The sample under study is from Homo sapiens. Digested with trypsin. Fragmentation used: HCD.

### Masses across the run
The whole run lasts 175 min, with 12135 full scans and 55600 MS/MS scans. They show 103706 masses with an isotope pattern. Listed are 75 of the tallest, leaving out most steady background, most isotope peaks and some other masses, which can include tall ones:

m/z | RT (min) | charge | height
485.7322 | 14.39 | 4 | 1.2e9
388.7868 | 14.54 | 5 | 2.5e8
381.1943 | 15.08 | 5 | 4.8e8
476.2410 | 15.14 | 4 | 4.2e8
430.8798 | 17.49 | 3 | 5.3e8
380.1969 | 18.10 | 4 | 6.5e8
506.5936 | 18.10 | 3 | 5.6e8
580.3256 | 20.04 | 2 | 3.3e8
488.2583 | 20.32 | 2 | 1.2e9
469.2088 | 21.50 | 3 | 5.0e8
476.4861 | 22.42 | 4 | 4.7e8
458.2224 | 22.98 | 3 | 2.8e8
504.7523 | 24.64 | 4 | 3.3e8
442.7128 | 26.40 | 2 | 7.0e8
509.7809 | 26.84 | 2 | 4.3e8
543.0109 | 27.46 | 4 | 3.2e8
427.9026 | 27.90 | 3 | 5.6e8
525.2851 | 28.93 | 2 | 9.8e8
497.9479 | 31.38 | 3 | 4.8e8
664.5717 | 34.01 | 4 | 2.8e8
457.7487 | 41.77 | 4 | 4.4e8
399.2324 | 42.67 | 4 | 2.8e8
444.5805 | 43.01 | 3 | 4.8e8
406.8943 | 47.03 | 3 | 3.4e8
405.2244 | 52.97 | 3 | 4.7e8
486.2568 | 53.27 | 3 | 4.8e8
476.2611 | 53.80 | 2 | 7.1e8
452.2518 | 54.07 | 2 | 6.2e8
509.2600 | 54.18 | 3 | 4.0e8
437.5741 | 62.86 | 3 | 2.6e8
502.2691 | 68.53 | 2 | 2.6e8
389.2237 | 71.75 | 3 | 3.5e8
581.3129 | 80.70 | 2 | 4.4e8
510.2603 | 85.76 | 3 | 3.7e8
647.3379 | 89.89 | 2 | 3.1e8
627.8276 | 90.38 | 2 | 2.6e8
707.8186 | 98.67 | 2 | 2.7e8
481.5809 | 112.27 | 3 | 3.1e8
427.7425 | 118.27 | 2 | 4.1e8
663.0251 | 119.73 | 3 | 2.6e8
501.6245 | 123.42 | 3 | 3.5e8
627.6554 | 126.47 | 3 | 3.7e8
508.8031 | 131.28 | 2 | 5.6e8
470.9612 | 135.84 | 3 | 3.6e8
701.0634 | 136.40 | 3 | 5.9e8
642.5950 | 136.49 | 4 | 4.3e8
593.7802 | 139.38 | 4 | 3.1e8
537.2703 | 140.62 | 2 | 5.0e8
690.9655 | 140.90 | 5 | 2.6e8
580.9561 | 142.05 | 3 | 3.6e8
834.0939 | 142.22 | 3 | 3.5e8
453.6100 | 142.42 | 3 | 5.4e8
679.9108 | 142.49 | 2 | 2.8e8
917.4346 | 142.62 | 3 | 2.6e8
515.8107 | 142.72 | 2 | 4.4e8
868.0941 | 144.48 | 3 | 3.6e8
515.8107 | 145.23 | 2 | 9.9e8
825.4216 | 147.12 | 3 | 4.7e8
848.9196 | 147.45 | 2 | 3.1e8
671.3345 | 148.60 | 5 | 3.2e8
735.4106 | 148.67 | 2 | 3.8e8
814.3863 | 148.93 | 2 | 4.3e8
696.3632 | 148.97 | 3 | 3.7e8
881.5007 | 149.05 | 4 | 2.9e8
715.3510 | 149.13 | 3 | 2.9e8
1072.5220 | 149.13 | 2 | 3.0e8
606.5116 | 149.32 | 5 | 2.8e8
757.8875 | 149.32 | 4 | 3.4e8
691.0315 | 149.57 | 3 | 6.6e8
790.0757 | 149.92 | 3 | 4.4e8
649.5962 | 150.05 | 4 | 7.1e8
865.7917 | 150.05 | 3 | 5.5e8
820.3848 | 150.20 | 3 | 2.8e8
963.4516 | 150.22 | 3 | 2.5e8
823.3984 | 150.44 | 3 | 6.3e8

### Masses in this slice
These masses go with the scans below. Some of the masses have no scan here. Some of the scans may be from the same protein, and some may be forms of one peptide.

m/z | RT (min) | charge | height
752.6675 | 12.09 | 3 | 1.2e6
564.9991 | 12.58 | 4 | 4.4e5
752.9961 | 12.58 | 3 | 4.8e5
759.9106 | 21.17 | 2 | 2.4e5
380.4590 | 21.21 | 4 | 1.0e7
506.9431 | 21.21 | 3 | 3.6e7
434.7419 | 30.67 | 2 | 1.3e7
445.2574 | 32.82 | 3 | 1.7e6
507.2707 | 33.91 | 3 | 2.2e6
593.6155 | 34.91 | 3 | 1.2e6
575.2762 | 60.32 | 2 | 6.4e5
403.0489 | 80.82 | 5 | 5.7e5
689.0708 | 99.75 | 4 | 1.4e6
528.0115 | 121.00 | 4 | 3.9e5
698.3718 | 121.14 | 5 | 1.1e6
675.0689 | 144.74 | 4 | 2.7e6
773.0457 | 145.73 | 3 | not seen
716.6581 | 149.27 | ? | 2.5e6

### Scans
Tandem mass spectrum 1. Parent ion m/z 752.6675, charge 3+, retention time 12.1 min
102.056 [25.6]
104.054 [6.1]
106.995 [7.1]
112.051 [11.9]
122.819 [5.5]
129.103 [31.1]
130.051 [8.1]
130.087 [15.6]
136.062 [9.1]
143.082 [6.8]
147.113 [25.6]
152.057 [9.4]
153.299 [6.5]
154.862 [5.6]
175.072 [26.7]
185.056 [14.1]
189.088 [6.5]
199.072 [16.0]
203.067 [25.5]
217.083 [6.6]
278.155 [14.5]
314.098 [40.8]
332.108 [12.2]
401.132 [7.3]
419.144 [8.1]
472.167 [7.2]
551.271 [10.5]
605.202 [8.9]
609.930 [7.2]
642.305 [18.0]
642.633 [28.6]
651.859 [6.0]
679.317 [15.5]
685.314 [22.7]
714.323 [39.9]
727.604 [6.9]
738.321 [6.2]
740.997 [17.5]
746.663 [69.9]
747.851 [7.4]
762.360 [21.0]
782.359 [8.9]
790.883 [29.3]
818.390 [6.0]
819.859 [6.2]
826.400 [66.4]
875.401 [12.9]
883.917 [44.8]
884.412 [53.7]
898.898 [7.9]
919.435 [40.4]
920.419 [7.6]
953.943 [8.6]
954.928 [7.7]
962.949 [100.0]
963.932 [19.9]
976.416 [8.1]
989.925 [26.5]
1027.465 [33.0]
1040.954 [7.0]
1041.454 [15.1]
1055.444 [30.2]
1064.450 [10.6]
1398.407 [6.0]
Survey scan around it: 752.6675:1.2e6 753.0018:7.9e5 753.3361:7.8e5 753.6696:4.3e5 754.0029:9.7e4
What it could be:
- DSESADAGGAQRGNSRASSSSMK 90%
From: Sorting nexin-9 (SNX9, Q9Y5X1)
Annotation: 962.949 y20(2+), 746.663 p-H2O(3+), 826.400 y17(2+), 884.412 y18(2+) iso1, 883.917 y18(2+), 314.098 b3-H2O, 919.435 y19(2+), 714.323 y22(3+), 1027.465 y21(2+), 129.103 y1-H2O, 1055.444 b22(2+), 790.883 y16(2+), 642.633 y20(3+) iso1, 175.072 a2, 989.925 b21(2+), 147.113 y1, 102.056 imm(E), 203.067 b2, 685.314 y21(3+), 762.360 y15(2+), 642.305 y20(3+), 199.072 int(SE-H2O), 130.087 y1-NH3, 679.317 y7-H2O, 278.155 y2, 185.056 b2-H2O, 875.401 y18-NH3(2+), 332.108 b3, 605.202 b6, 782.359 y16-NH3(2+), 953.943 y20-H2O(2+), 419.144 b4, 401.132 b4-H2O, 472.167 b5-H2O, 217.083 int(SE), 189.088 int(SE-CO), 104.054 imm(M)

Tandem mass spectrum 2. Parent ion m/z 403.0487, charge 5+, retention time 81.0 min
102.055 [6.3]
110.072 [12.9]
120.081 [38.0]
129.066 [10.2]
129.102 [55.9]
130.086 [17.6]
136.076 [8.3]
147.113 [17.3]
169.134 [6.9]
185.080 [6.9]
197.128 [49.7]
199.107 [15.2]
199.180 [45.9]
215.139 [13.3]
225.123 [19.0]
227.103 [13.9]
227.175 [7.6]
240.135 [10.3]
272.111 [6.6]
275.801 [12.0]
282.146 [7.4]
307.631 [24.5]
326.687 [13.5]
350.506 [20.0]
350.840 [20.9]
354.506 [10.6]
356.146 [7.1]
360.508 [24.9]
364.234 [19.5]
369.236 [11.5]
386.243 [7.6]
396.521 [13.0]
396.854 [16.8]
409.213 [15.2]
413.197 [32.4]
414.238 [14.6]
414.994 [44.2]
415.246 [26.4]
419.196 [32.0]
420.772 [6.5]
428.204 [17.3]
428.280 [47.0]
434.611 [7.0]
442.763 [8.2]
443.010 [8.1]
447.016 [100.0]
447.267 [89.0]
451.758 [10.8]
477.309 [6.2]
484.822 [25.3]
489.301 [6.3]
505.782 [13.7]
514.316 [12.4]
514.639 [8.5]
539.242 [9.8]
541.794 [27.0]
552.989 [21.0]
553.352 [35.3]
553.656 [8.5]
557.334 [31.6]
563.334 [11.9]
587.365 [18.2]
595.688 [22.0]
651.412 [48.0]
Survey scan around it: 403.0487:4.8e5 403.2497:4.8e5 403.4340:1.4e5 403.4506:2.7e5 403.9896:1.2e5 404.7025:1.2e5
What it could be:
- ILPEEKPVHLPVLRRSK 99%
From: Prickle-like protein 1 (PRICKLE1, Q96MT3)
Annotation: 129.102 y1-H2O, 651.412 y11(2+), 428.280 y7(2+), 199.180 a2, 553.352 y9(2+), 484.822 y8(2+), 595.688 y15(3+), 130.086 y1-NH3, 147.113 y1, 110.072 imm(H), 563.334 y14(3+), 369.236 y9(3+), 227.175 b2, 356.146 int(PEE), 434.611 y11(3+), 489.301 b13(3+), 102.055 imm(E), 477.309 y12(3+)

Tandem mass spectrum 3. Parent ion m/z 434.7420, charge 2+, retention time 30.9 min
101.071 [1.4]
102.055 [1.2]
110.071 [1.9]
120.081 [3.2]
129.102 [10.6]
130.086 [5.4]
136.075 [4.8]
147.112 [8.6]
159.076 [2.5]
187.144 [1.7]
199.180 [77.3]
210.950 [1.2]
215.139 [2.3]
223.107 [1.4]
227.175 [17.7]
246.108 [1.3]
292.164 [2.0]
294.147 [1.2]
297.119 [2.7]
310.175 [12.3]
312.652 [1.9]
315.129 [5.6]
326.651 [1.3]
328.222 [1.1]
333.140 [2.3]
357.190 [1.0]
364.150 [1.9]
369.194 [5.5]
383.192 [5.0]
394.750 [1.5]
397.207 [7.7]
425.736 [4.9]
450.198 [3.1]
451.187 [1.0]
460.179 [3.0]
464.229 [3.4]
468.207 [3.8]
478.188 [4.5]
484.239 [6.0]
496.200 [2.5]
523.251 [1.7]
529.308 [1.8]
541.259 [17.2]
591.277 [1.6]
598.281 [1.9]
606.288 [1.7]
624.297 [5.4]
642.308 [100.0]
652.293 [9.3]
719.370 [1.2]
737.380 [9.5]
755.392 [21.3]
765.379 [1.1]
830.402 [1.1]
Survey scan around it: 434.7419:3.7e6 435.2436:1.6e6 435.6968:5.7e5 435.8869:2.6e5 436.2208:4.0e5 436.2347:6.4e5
What it could be:
- LLTGSSYK 99%
From: CB1 cannabinoid receptor-interacting protein 1 (CNRIP1, Q96F85)
Annotation: 642.308 y6, 199.180 a2, 755.392 y7, 227.175 b2, 541.259 y5, 310.175 y2, 129.102 y1-H2O, 737.380 y7-H2O, 147.112 y1, 397.207 y3, 484.239 y4, 369.194 y7-H2O(2+), 624.297 y6-H2O, 130.086 y1-NH3, 425.736 p-H2O(2+), 136.075 imm(Y), 159.076 int(TG), 215.139 int(LT), 333.140 int(TGSS), 292.164 y2-H2O, 312.652 y6-H2O(2+), 523.251 y5-H2O, 187.144 int(LT-CO), 246.108 int(TGS), 328.222 b3

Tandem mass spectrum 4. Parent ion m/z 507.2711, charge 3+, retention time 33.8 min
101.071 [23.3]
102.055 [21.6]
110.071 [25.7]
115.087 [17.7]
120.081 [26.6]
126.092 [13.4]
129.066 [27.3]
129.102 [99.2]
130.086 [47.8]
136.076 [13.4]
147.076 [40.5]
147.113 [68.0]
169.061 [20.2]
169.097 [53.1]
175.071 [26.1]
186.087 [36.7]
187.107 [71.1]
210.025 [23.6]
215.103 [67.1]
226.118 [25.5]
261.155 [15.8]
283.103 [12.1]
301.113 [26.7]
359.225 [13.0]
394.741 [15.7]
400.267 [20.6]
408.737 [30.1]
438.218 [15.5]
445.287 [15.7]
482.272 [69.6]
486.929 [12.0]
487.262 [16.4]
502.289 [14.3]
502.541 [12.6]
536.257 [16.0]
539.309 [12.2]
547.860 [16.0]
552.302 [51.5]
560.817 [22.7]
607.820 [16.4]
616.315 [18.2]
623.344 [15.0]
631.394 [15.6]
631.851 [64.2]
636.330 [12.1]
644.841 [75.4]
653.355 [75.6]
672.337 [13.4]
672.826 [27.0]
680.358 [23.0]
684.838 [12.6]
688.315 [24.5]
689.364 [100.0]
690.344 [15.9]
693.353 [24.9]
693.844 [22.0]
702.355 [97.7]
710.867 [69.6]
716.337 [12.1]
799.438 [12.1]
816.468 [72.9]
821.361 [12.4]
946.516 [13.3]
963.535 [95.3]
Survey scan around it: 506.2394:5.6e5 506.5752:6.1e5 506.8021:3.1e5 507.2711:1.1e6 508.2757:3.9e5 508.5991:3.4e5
What it could be:
- VDGQR[+0.9840]FGQNRTIK 90%
From: CB1 cannabinoid receptor-interacting protein 1 (CNRIP1, Q96F85)
Annotation: 129.102 y1-H2O, 702.355 y12-NH3(2+), 963.535 y8, 653.355 y11(2+), 644.841 y11-NH3(2+), 816.468 y7, 187.107 a2, 482.272 y8(2+), 710.867 y12(2+), 147.113 y1, 215.103 b2, 552.302 y9-NH3(2+), 130.086 y1-NH3, 186.087 int(GQ), 408.737 y7(2+), 301.113 int(DGQ), 120.081 imm(F), 101.071 imm(Q), 560.817 y9(2+), 631.394 y5, 946.516 y8-NH3, 799.438 y7-NH3

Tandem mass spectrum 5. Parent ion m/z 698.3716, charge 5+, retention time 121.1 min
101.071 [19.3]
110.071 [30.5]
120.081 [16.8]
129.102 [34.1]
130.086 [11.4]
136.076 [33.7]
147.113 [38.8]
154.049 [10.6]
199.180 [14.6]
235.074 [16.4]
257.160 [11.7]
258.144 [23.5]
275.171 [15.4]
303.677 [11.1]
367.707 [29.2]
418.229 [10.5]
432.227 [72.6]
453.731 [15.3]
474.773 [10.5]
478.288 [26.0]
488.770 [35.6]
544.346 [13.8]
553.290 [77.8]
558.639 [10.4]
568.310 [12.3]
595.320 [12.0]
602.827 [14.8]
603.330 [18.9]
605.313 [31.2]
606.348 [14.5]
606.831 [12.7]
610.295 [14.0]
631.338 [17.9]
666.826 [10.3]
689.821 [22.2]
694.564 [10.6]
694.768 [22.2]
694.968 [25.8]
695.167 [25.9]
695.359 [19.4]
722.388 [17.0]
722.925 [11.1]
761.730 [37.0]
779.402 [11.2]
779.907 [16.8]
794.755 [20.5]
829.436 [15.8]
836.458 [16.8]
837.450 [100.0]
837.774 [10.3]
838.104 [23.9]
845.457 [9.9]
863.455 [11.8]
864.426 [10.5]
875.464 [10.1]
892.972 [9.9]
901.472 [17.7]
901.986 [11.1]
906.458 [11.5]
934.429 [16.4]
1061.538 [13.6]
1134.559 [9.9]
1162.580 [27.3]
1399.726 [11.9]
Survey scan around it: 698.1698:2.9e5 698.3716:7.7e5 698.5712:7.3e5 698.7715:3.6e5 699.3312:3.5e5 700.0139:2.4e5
What it could be:
- ARIHQQELEVGISSHQPSFAALNRTGDGIVQK isolated at M+1 90%
From: Utrophin (UTRN, P46939)
Annotation: 837.450 y16(2+), 553.290 b9(2+), 432.227 b7(2+), 147.113 y1, 761.730 y22(3+), 488.770 b8(2+), 129.102 y1-H2O, 605.313 b16(3+), 110.071 imm(H), 367.707 b6(2+), 478.288 b4, 695.167 p-NH3(5+) iso2, 694.968 p-NH3(5+) iso1, 838.104 y24(3+) iso1, 258.144 y2-NH3, 694.768 p-NH3(5+), 794.755 y23(3+), 101.071 imm(Q), 603.330 b10(2+) iso1, 631.338 b11(2+), 901.472 y17(2+), 722.388 b13-H2O(2+), 120.081 imm(F), 275.171 y2, 602.827 b10(2+), 606.348 b5, 544.346 y5, 863.455 b7, 257.160 y2-H2O, 130.086 y1-NH3, 303.677 b5(2+), 694.564 p-H2O(5+), 558.639 y16(3+), 837.774 y24(3+), 875.464 y25(3+), 892.972 y17-NH3(2+)

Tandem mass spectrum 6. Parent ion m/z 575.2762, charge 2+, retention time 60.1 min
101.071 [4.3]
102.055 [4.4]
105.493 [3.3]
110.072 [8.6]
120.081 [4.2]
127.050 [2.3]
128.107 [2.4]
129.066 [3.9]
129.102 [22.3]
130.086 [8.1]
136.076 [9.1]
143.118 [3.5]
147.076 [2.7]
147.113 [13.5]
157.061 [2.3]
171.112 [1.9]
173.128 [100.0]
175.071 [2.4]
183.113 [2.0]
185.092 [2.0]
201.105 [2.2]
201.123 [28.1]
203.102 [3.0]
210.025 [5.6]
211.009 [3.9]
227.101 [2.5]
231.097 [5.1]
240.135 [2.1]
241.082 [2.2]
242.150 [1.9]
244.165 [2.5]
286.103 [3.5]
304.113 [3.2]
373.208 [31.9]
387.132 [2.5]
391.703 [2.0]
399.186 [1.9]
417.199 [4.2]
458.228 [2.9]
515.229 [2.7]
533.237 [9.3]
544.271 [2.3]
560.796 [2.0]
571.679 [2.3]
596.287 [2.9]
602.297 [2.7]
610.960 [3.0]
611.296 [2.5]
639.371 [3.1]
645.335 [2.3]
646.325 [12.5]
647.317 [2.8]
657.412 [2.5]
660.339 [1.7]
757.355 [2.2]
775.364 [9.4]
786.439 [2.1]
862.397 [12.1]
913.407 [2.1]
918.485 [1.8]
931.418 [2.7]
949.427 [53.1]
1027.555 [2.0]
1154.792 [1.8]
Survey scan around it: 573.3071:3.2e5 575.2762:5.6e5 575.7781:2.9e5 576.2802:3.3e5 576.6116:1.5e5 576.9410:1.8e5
What it could be:
- SLSSELC[+57.0215]PEK 99%
From: Prickle-like protein 1 (PRICKLE1, Q96MT3)
Annotation: 173.128 a2, 949.427 y8, 373.208 y3, 201.123 b2, 129.102 y1-H2O, 147.113 y1, 646.325 y5, 862.397 y7, 775.364 y6, 533.237 y4, 130.086 y1-NH3, 102.055 imm(E), 417.199 int(LSSE), 286.103 int(SSE-H2O), 304.113 int(SSE), 931.418 y8-H2O, 147.076 int(SS-CO), 515.229 y4-H2O, 227.101 int(PE), 387.132 int(C[+57.0215]PE), 175.071 int(SS), 157.061 int(SS-H2O), 757.355 y6-H2O, 183.113 b2-H2O

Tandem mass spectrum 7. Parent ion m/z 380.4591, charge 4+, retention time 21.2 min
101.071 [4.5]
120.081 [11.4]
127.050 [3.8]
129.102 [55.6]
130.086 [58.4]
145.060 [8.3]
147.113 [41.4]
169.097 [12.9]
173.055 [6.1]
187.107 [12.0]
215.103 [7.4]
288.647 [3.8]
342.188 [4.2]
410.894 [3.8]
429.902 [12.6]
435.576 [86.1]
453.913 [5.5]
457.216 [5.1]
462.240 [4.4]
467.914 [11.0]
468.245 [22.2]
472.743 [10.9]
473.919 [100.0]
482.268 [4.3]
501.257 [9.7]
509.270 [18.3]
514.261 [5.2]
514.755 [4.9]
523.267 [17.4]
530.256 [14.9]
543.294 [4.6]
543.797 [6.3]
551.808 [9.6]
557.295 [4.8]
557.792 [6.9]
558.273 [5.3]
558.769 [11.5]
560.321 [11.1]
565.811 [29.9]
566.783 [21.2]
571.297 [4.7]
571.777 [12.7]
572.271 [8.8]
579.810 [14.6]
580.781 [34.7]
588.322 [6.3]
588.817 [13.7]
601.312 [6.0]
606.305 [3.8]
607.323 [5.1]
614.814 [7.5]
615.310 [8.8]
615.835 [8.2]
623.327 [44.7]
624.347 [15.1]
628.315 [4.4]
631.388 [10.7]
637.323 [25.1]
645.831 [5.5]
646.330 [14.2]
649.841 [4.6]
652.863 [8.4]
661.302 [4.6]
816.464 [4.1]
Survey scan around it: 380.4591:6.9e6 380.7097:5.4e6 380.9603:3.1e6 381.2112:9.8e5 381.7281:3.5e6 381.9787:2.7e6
Against scan 4, the neutral mass is about 0.98 Da lighter. The peaks in common include that scan's b2, y1, y5, y7 and y8(2+). Shifted by that mass, divided by the ion's charge: that scan's y9(2+) to 560.321, y11(2+) to 652.863.
What it could be:
- VDGQRFGQNRTIK 99%
From: CB1 cannabinoid receptor-interacting protein 1 (CNRIP1, Q96F85)
Annotation: 473.919 y12(3+), 435.576 y11(3+), 130.086 y1-NH3, 129.102 y1-H2O, 147.113 y1, 624.347 y10(2+), 187.107 a2, 120.081 imm(F), 560.321 y9(2+), 631.388 y5, 551.808 y9-NH3(2+), 652.863 y11(2+), 145.060 int(DG-CO), 615.835 y10-NH3(2+), 215.103 b2, 173.055 int(DG), 457.216 int(DGQR), 101.071 imm(Q), 482.268 y8(2+), 342.188 int(GQR), 816.464 y7

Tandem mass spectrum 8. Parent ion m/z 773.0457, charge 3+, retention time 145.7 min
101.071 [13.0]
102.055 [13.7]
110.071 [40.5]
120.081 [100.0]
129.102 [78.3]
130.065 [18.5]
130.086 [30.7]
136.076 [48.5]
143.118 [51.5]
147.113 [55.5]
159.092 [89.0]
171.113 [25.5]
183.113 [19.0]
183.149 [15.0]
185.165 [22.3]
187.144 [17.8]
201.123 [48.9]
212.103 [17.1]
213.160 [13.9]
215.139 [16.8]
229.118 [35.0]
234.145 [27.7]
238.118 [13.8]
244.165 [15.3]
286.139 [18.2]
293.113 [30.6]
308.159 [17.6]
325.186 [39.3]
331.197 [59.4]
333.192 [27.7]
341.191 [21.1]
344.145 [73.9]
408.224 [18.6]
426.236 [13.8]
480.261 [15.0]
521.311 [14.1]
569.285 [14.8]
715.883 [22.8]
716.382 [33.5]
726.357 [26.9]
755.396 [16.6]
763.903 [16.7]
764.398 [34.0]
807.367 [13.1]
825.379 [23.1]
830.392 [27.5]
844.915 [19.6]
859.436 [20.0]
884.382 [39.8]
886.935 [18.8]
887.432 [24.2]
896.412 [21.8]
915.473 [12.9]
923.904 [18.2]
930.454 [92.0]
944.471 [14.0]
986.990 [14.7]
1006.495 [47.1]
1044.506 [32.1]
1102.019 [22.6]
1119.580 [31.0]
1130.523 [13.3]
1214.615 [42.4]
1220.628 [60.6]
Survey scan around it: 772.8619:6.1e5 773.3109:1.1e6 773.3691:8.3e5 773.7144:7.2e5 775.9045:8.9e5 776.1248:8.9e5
What it could be:
- LDDLSLSRQGTSFASEEFWK isolated at M+1 99%
From: Prickle-like protein 1 (PRICKLE1, Q96MT3)
Annotation: 120.081 imm(F), 930.454 y16(2+), 159.092 imm(W), 129.102 y1-H2O, 344.145 b3, 147.113 y1, 201.123 a2, 229.118 b2, 1044.506 y18(2+), 130.086 y1-NH3, 333.192 y2, 830.392 y14(2+), 887.432 y15(2+) iso1, 825.379 y6, 1102.019 y19(2+), 896.412 y7, 886.935 y15(2+), 480.261 y3, 986.990 y17(2+), 102.055 imm(E), 1130.523 y9, 807.367 y6-H2O, 101.071 imm(Q)

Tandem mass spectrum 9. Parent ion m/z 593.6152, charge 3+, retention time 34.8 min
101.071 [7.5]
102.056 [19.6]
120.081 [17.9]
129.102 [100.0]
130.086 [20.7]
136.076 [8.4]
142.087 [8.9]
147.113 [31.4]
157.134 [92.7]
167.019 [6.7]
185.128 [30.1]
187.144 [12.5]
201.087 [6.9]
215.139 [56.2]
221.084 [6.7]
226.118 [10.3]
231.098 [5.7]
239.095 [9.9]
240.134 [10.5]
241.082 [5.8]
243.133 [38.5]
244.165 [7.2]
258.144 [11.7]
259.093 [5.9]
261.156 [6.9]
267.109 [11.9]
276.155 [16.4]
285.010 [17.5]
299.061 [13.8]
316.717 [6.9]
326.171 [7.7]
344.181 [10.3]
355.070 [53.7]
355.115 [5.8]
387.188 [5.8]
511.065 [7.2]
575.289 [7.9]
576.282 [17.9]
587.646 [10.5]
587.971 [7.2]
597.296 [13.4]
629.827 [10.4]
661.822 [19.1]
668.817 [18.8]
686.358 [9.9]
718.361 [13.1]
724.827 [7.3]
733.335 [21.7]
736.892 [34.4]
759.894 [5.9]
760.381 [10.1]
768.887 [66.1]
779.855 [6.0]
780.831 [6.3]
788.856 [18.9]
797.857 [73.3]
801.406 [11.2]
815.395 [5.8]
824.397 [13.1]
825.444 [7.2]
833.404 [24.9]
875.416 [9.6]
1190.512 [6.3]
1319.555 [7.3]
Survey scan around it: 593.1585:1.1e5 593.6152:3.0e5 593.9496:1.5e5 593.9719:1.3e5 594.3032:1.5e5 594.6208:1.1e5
What it could be:
- ALEENNNFSRQAEEK 90%
From: Stathmin-3 (STMN3, Q9NZ72)
Annotation: 129.102 y1-H2O, 157.134 a2, 797.857 y13(2+), 147.113 y1, 185.128 b2, 733.335 y12(2+), 130.086 y1-NH3, 102.056 imm(E), 788.856 y13-H2O(2+), 668.817 y11(2+), 120.081 imm(F), 276.155 y2, 258.144 y2-H2O, 101.071 imm(Q), 724.827 y12-NH3(2+), 387.188 y3-H2O

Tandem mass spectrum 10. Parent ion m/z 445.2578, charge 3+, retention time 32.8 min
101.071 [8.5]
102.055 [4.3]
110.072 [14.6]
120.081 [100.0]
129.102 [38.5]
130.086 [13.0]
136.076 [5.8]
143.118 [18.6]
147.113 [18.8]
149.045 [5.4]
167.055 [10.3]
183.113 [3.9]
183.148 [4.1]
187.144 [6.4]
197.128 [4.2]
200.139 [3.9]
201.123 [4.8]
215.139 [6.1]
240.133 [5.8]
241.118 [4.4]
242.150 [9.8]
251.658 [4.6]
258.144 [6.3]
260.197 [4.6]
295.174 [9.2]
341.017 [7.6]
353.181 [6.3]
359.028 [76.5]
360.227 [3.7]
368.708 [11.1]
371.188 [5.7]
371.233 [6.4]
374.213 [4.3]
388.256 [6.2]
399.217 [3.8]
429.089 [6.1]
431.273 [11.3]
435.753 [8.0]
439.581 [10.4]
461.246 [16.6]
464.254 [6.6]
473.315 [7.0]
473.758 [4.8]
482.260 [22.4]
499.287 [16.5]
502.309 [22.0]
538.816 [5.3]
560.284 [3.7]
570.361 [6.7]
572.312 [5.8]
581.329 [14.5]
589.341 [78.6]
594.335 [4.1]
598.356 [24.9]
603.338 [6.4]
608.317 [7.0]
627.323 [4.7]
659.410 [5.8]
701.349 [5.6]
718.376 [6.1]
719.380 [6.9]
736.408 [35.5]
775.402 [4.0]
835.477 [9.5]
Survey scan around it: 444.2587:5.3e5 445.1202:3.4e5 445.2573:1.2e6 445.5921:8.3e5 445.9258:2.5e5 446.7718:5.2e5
What it could be:
- KELQVFSAQRK 99%
From: Prickle-like protein 1 (PRICKLE1, Q96MT3)
Annotation: 120.081 imm(F), 589.341 y5, 129.102 y1-H2O, 736.408 y6, 598.356 b5, 482.260 b4-NH3, 502.309 y4, 147.113 y1, 499.287 b4, 581.329 b5-NH3, 130.086 y1-NH3, 431.273 y3, 368.708 y6(2+), 439.581 p-NH3(3+), 242.150 int(LQ), 835.477 y7, 295.174 y5(2+), 101.071 imm(Q), 719.380 y6-NH3, 570.361 a5, 371.233 b3, 603.338 y10(2+), 258.144 b2, 240.133 b2-H2O, 572.312 y5-NH3, 538.816 y9(2+), 473.758 y8-NH3(2+), 251.658 y4(2+), 241.118 b2-NH3, 102.055 imm(E), 594.335 b10(2+)

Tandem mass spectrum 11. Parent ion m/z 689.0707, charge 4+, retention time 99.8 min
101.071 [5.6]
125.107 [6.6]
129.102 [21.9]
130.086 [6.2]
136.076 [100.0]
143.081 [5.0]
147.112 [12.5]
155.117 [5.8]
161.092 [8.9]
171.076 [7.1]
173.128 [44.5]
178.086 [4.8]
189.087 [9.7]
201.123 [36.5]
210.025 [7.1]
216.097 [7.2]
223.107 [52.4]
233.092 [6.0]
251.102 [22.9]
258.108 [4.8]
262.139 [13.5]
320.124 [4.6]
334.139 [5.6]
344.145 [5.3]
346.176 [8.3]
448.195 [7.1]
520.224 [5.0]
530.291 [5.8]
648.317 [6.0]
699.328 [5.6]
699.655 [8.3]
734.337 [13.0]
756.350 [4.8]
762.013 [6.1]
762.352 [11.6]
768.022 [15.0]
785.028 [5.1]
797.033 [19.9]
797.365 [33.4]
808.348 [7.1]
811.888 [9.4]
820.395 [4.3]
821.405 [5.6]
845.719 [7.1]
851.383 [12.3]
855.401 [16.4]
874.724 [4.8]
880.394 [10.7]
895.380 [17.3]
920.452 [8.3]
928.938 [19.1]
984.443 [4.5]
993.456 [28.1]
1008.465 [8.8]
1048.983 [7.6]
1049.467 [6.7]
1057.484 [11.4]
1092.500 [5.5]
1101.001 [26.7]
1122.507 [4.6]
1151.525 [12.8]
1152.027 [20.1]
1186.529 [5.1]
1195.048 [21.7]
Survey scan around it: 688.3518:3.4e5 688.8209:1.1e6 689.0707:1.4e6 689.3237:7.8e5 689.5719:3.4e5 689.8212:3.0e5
What it could be:
- LSYSTSQEFSSREELLSC[+57.0215]KEEDK isolated at M+1 99%
From: Protein FAM171A1 (FAM171A1, Q5VUB5)
Annotation: 136.076 imm(Y), 223.107 int(SY-CO), 173.128 a2, 201.123 b2, 797.365 y20(3+) iso1, 993.456 y16(2+), 1101.001 y18(2+), 251.102 int(SY), 129.102 y1-H2O, 1195.048 y20(2+), 1152.027 y19(2+) iso1, 797.033 y20(3+), 928.938 y15(2+), 895.380 y7, 855.401 y14(2+), 768.022 y19(3+), 262.139 y2, 734.337 y18(3+), 1151.525 y19(2+), 147.112 y1, 851.383 y21(3+), 1057.484 y17(2+), 880.394 y22(3+), 189.087 int(ST), 811.888 y13(2+), 161.092 int(ST-CO), 1008.465 y8, 346.176 b3-H2O, 216.097 int(SQ), 448.195 y7(2+), 171.076 int(ST-H2O), 808.348 y6, 130.086 y1-NH3, 233.092 int(SY-H2O), 648.317 y5, 101.071 imm(Q), 1186.529 y20-NH3(2+), 520.224 y4, 258.108 int(QE), 984.443 y16-H2O(2+)

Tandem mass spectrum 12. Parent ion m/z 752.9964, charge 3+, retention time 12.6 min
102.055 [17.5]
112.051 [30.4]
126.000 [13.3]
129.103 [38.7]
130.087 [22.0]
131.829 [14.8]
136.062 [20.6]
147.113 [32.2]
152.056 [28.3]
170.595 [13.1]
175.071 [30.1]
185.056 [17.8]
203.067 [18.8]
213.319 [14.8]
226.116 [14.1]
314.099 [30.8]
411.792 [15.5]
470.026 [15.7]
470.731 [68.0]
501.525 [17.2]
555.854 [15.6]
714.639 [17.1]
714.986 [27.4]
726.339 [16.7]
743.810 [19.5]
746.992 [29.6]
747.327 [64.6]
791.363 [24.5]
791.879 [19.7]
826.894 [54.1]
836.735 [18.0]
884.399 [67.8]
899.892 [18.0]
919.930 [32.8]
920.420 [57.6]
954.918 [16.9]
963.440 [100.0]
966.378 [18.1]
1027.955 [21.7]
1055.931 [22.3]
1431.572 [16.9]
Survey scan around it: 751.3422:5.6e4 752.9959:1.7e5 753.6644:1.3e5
Against scan 1, this peptide measures about 0.99 Da heavier. Shared peaks include that scan's b2 and y1. Moved by the same mass, divided by the ion's charge: scan 1's b22(2+) to 1055.931, y16(2+) to 791.363, y17(2+) to 826.894, y18(2+) to 884.399, y19(2+) to 919.930.
What it could be:
- DSESADAGGAQRGN[+0.9840]SRASSSSMK 85%
From: Sorting nexin-9 (SNX9, Q9Y5X1)
Annotation: 963.440 y20(2+), 470.731 y9(2+), 884.399 y18(2+), 747.327 p-NH3(3+), 826.894 y17(2+), 129.103 y1-H2O, 919.930 y19(2+), 147.113 y1, 314.099 b3-H2O, 175.071 a2, 746.992 p-H2O(3+), 791.363 y16(2+), 1055.931 b22(2+), 130.087 y1-NH3, 1027.955 y21(2+), 203.067 b2, 185.056 b2-H2O, 102.055 imm(E), 954.918 y20-NH3(2+)

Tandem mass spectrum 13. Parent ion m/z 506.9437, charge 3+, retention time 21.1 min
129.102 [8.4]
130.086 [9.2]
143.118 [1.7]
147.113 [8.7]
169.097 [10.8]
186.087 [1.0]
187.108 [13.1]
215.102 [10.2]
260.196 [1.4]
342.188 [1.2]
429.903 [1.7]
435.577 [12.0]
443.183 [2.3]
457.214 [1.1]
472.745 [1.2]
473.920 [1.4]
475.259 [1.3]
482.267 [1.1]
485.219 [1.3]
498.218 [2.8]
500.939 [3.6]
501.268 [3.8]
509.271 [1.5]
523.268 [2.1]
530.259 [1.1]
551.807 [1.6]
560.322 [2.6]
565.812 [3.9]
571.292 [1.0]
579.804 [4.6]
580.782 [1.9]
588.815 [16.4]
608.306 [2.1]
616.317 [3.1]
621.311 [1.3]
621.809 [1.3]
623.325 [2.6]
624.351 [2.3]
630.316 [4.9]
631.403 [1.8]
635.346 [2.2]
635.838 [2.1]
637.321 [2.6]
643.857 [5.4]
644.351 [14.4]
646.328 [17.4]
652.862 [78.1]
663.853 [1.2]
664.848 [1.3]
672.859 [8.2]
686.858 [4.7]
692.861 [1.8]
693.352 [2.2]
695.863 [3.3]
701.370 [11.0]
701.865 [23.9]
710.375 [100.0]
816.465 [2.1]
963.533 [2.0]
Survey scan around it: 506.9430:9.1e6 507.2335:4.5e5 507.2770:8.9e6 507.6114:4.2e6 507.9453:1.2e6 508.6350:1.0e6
The same neutral mass as scan 7, in a different charge state and at about the same time. The peaks in common include that scan's y1, y7, y8(2+), y9(2+), y10(2+), y11(2+), y11(3+) and y12(3+).
What it could be:
- VDGQRFGQNRTIK 99%
From: CB1 cannabinoid receptor-interacting protein 1 (CNRIP1, Q96F85)
Annotation: 710.375 y12(2+), 652.862 y11(2+), 701.865 y12-NH3(2+), 644.351 y11-NH3(2+), 187.108 a2, 435.577 y11(3+), 701.370 y12-H2O(2+), 215.102 b2, 130.086 y1-NH3, 147.113 y1, 129.102 y1-H2O, 643.857 y11-H2O(2+), 630.316 b11(2+), 686.858 b12(2+), 501.268 p-NH3(3+), 500.939 p-H2O(3+), 560.322 y9(2+), 624.351 y10(2+), 816.465 y7, 963.533 y8, 551.807 y9-NH3(2+), 260.196 y2, 473.920 y12(3+), 621.809 b11-H2O(2+) iso1, 621.311 b11-H2O(2+), 342.188 int(GQR), 482.267 y8(2+), 457.214 int(DGQR), 186.087 int(GQ)

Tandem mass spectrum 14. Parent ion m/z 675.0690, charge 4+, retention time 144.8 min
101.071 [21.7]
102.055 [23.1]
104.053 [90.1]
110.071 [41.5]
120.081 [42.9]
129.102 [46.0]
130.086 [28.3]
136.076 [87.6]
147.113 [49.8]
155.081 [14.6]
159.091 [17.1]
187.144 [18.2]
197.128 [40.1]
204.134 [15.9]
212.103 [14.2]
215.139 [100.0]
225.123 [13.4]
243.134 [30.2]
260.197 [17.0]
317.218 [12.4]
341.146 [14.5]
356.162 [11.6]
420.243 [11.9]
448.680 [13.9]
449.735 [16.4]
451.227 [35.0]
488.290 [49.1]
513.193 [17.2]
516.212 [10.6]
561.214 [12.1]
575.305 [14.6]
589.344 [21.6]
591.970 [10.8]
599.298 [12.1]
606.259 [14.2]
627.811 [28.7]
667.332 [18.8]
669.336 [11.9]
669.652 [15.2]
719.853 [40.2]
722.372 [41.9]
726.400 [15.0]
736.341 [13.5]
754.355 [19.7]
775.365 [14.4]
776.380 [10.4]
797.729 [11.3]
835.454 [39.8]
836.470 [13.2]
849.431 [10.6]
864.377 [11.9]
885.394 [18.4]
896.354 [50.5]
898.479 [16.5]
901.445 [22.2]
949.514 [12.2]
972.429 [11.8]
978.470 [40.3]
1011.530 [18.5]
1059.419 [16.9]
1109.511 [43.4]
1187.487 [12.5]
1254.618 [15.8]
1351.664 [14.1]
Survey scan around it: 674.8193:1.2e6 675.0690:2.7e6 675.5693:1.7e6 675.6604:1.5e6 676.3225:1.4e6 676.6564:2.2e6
What it could be:
- ELMSGVHLEMMSPGGEGDLHTPMLK isolated at M+1 99%
From: Protein FAM171A1 (FAM171A1, Q5VUB5)
Annotation: 215.139 a2, 104.053 imm(M), 147.113 y1, 488.290 y4, 129.102 y1-H2O, 1109.511 b10-H2O, 110.071 imm(H), 978.470 b9-H2O, 719.853 y14(2+), 451.227 y13(3+), 243.134 b2, 627.811 y12(2+), 130.086 y1-NH3, 102.055 a1, 754.355 b7, 667.332 y13-H2O(2+), 1011.530 y9, 513.193 int(PGGEGD), 260.197 y2, 1254.618 y12, 726.400 y6, 155.081 int(PG), 341.146 int(PGGE), 212.103 int(PGG), 1351.664 y13, 736.341 b7-H2O, 225.123 b2-H2O, 599.298 y11(2+), 420.243 y7(2+), 356.162 b3-H2O, 849.431 b8-H2O

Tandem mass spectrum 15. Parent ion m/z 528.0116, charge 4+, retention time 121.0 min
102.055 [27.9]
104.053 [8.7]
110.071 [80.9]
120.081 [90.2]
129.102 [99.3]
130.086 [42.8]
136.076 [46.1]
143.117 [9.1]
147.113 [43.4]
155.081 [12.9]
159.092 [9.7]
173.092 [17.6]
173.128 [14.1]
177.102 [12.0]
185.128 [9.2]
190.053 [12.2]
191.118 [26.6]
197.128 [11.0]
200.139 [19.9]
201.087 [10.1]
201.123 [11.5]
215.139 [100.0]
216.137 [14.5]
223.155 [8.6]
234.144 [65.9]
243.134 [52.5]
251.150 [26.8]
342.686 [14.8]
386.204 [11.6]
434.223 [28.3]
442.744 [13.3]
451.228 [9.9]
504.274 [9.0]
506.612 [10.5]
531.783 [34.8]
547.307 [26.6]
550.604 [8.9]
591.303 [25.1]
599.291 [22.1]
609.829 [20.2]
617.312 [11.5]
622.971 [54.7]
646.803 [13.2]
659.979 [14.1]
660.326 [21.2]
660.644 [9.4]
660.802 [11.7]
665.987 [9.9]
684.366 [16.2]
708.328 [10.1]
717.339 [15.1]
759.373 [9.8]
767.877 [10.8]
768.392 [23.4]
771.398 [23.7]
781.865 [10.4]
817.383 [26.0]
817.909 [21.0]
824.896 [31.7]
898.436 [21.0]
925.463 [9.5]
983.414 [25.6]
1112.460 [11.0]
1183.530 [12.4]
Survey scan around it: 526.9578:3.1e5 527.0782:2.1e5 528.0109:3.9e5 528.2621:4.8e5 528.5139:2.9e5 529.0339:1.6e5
What it could be:
- LEAFNSRYEDLSHLAESK 99%
From: Utrophin (UTRN, P46939)
Annotation: 215.139 a2, 129.102 y1-H2O, 120.081 imm(F), 110.071 imm(H), 234.144 y2, 622.971 y16(3+), 243.134 b2, 136.076 imm(Y), 147.113 y1, 130.086 y1-NH3, 824.896 y14(2+), 434.223 y4, 102.055 imm(E), 251.150 int(HL), 547.307 y5, 771.398 y7, 599.291 y15(3+), 898.436 y15(2+), 173.092 y3-H2O(2+), 684.366 y6, 342.686 y6(2+), 216.137 y2-H2O, 173.128 int(LS-CO), 442.744 y8(2+), 386.204 y7(2+), 201.123 int(LS), 767.877 y13(2+), 781.865 b13(2+), 201.087 int(EA), 451.228 int(HLAE), 665.987 y17(3+), 185.128 int(LA), 223.155 int(HL-CO)

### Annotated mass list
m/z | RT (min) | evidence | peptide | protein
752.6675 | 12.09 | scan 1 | DSESADAGGAQRGNSRASSSSMK | SNX9
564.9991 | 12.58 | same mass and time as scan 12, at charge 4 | DSESADAGGAQRGN[+0.9840]SRASSSSMK | SNX9
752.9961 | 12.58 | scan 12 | DSESADAGGAQRGN[+0.9840]SRASSSSMK | SNX9
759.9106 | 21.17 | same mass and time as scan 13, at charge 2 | VDGQRFGQNRTIK | CNRIP1
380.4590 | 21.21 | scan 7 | VDGQRFGQNRTIK | CNRIP1
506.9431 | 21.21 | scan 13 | VDGQRFGQNRTIK | CNRIP1
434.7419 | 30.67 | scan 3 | LLTGSSYK | CNRIP1
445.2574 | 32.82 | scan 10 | KELQVFSAQRK | PRICKLE1
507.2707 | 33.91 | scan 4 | VDGQR[+0.9840]FGQNRTIK | CNRIP1
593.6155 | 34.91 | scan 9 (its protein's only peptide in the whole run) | ALEENNNFSRQAEEK | STMN3 (rests on one peptide)
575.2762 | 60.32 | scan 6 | SLSSELC[+57.0215]PEK | PRICKLE1
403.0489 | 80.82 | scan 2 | ILPEEKPVHLPVLRRSK | PRICKLE1
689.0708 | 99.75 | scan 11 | LSYSTSQEFSSREELLSC[+57.0215]KEEDK isolated at M+1 | FAM171A1
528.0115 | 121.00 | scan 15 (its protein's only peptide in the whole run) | LEAFNSRYEDLSHLAESK | UTRN (rests on one peptide)
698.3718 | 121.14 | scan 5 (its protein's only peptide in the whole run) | ARIHQQELEVGISSHQPSFAALNRTGDGIVQK isolated at M+1 | UTRN (rests on one peptide)
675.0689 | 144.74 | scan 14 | ELMSGVHLEMMSPGGEGDLHTPMLK isolated at M+1 | FAM171A1
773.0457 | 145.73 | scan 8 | LDDLSLSRQGTSFASEEFWK isolated at M+1 | PRICKLE1
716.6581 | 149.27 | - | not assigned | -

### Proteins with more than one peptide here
- Scans 2, 6, 8 and 10: 4 peptides of Prickle-like protein 1 (PRICKLE1, Q96MT3). These scans cover residues 95-105, 375-394 and 597-623 of its 831 residues.
- Scans 3, 4, 7 and 13: 2 peptides of CB1 cannabinoid receptor-interacting protein 1 (CNRIP1, Q96F85). These scans cover residues 27-47 of its 164 residues.
- Scans 5 and 15: 2 peptides of Utrophin (UTRN, P46939). These scans cover residues 1311-1328 and 2014-2045 of its 3433 residues.
- Scans 11 and 14: 2 peptides of Protein FAM171A1 (FAM171A1, Q5VUB5). These scans cover residues 392-439 of its 890 residues.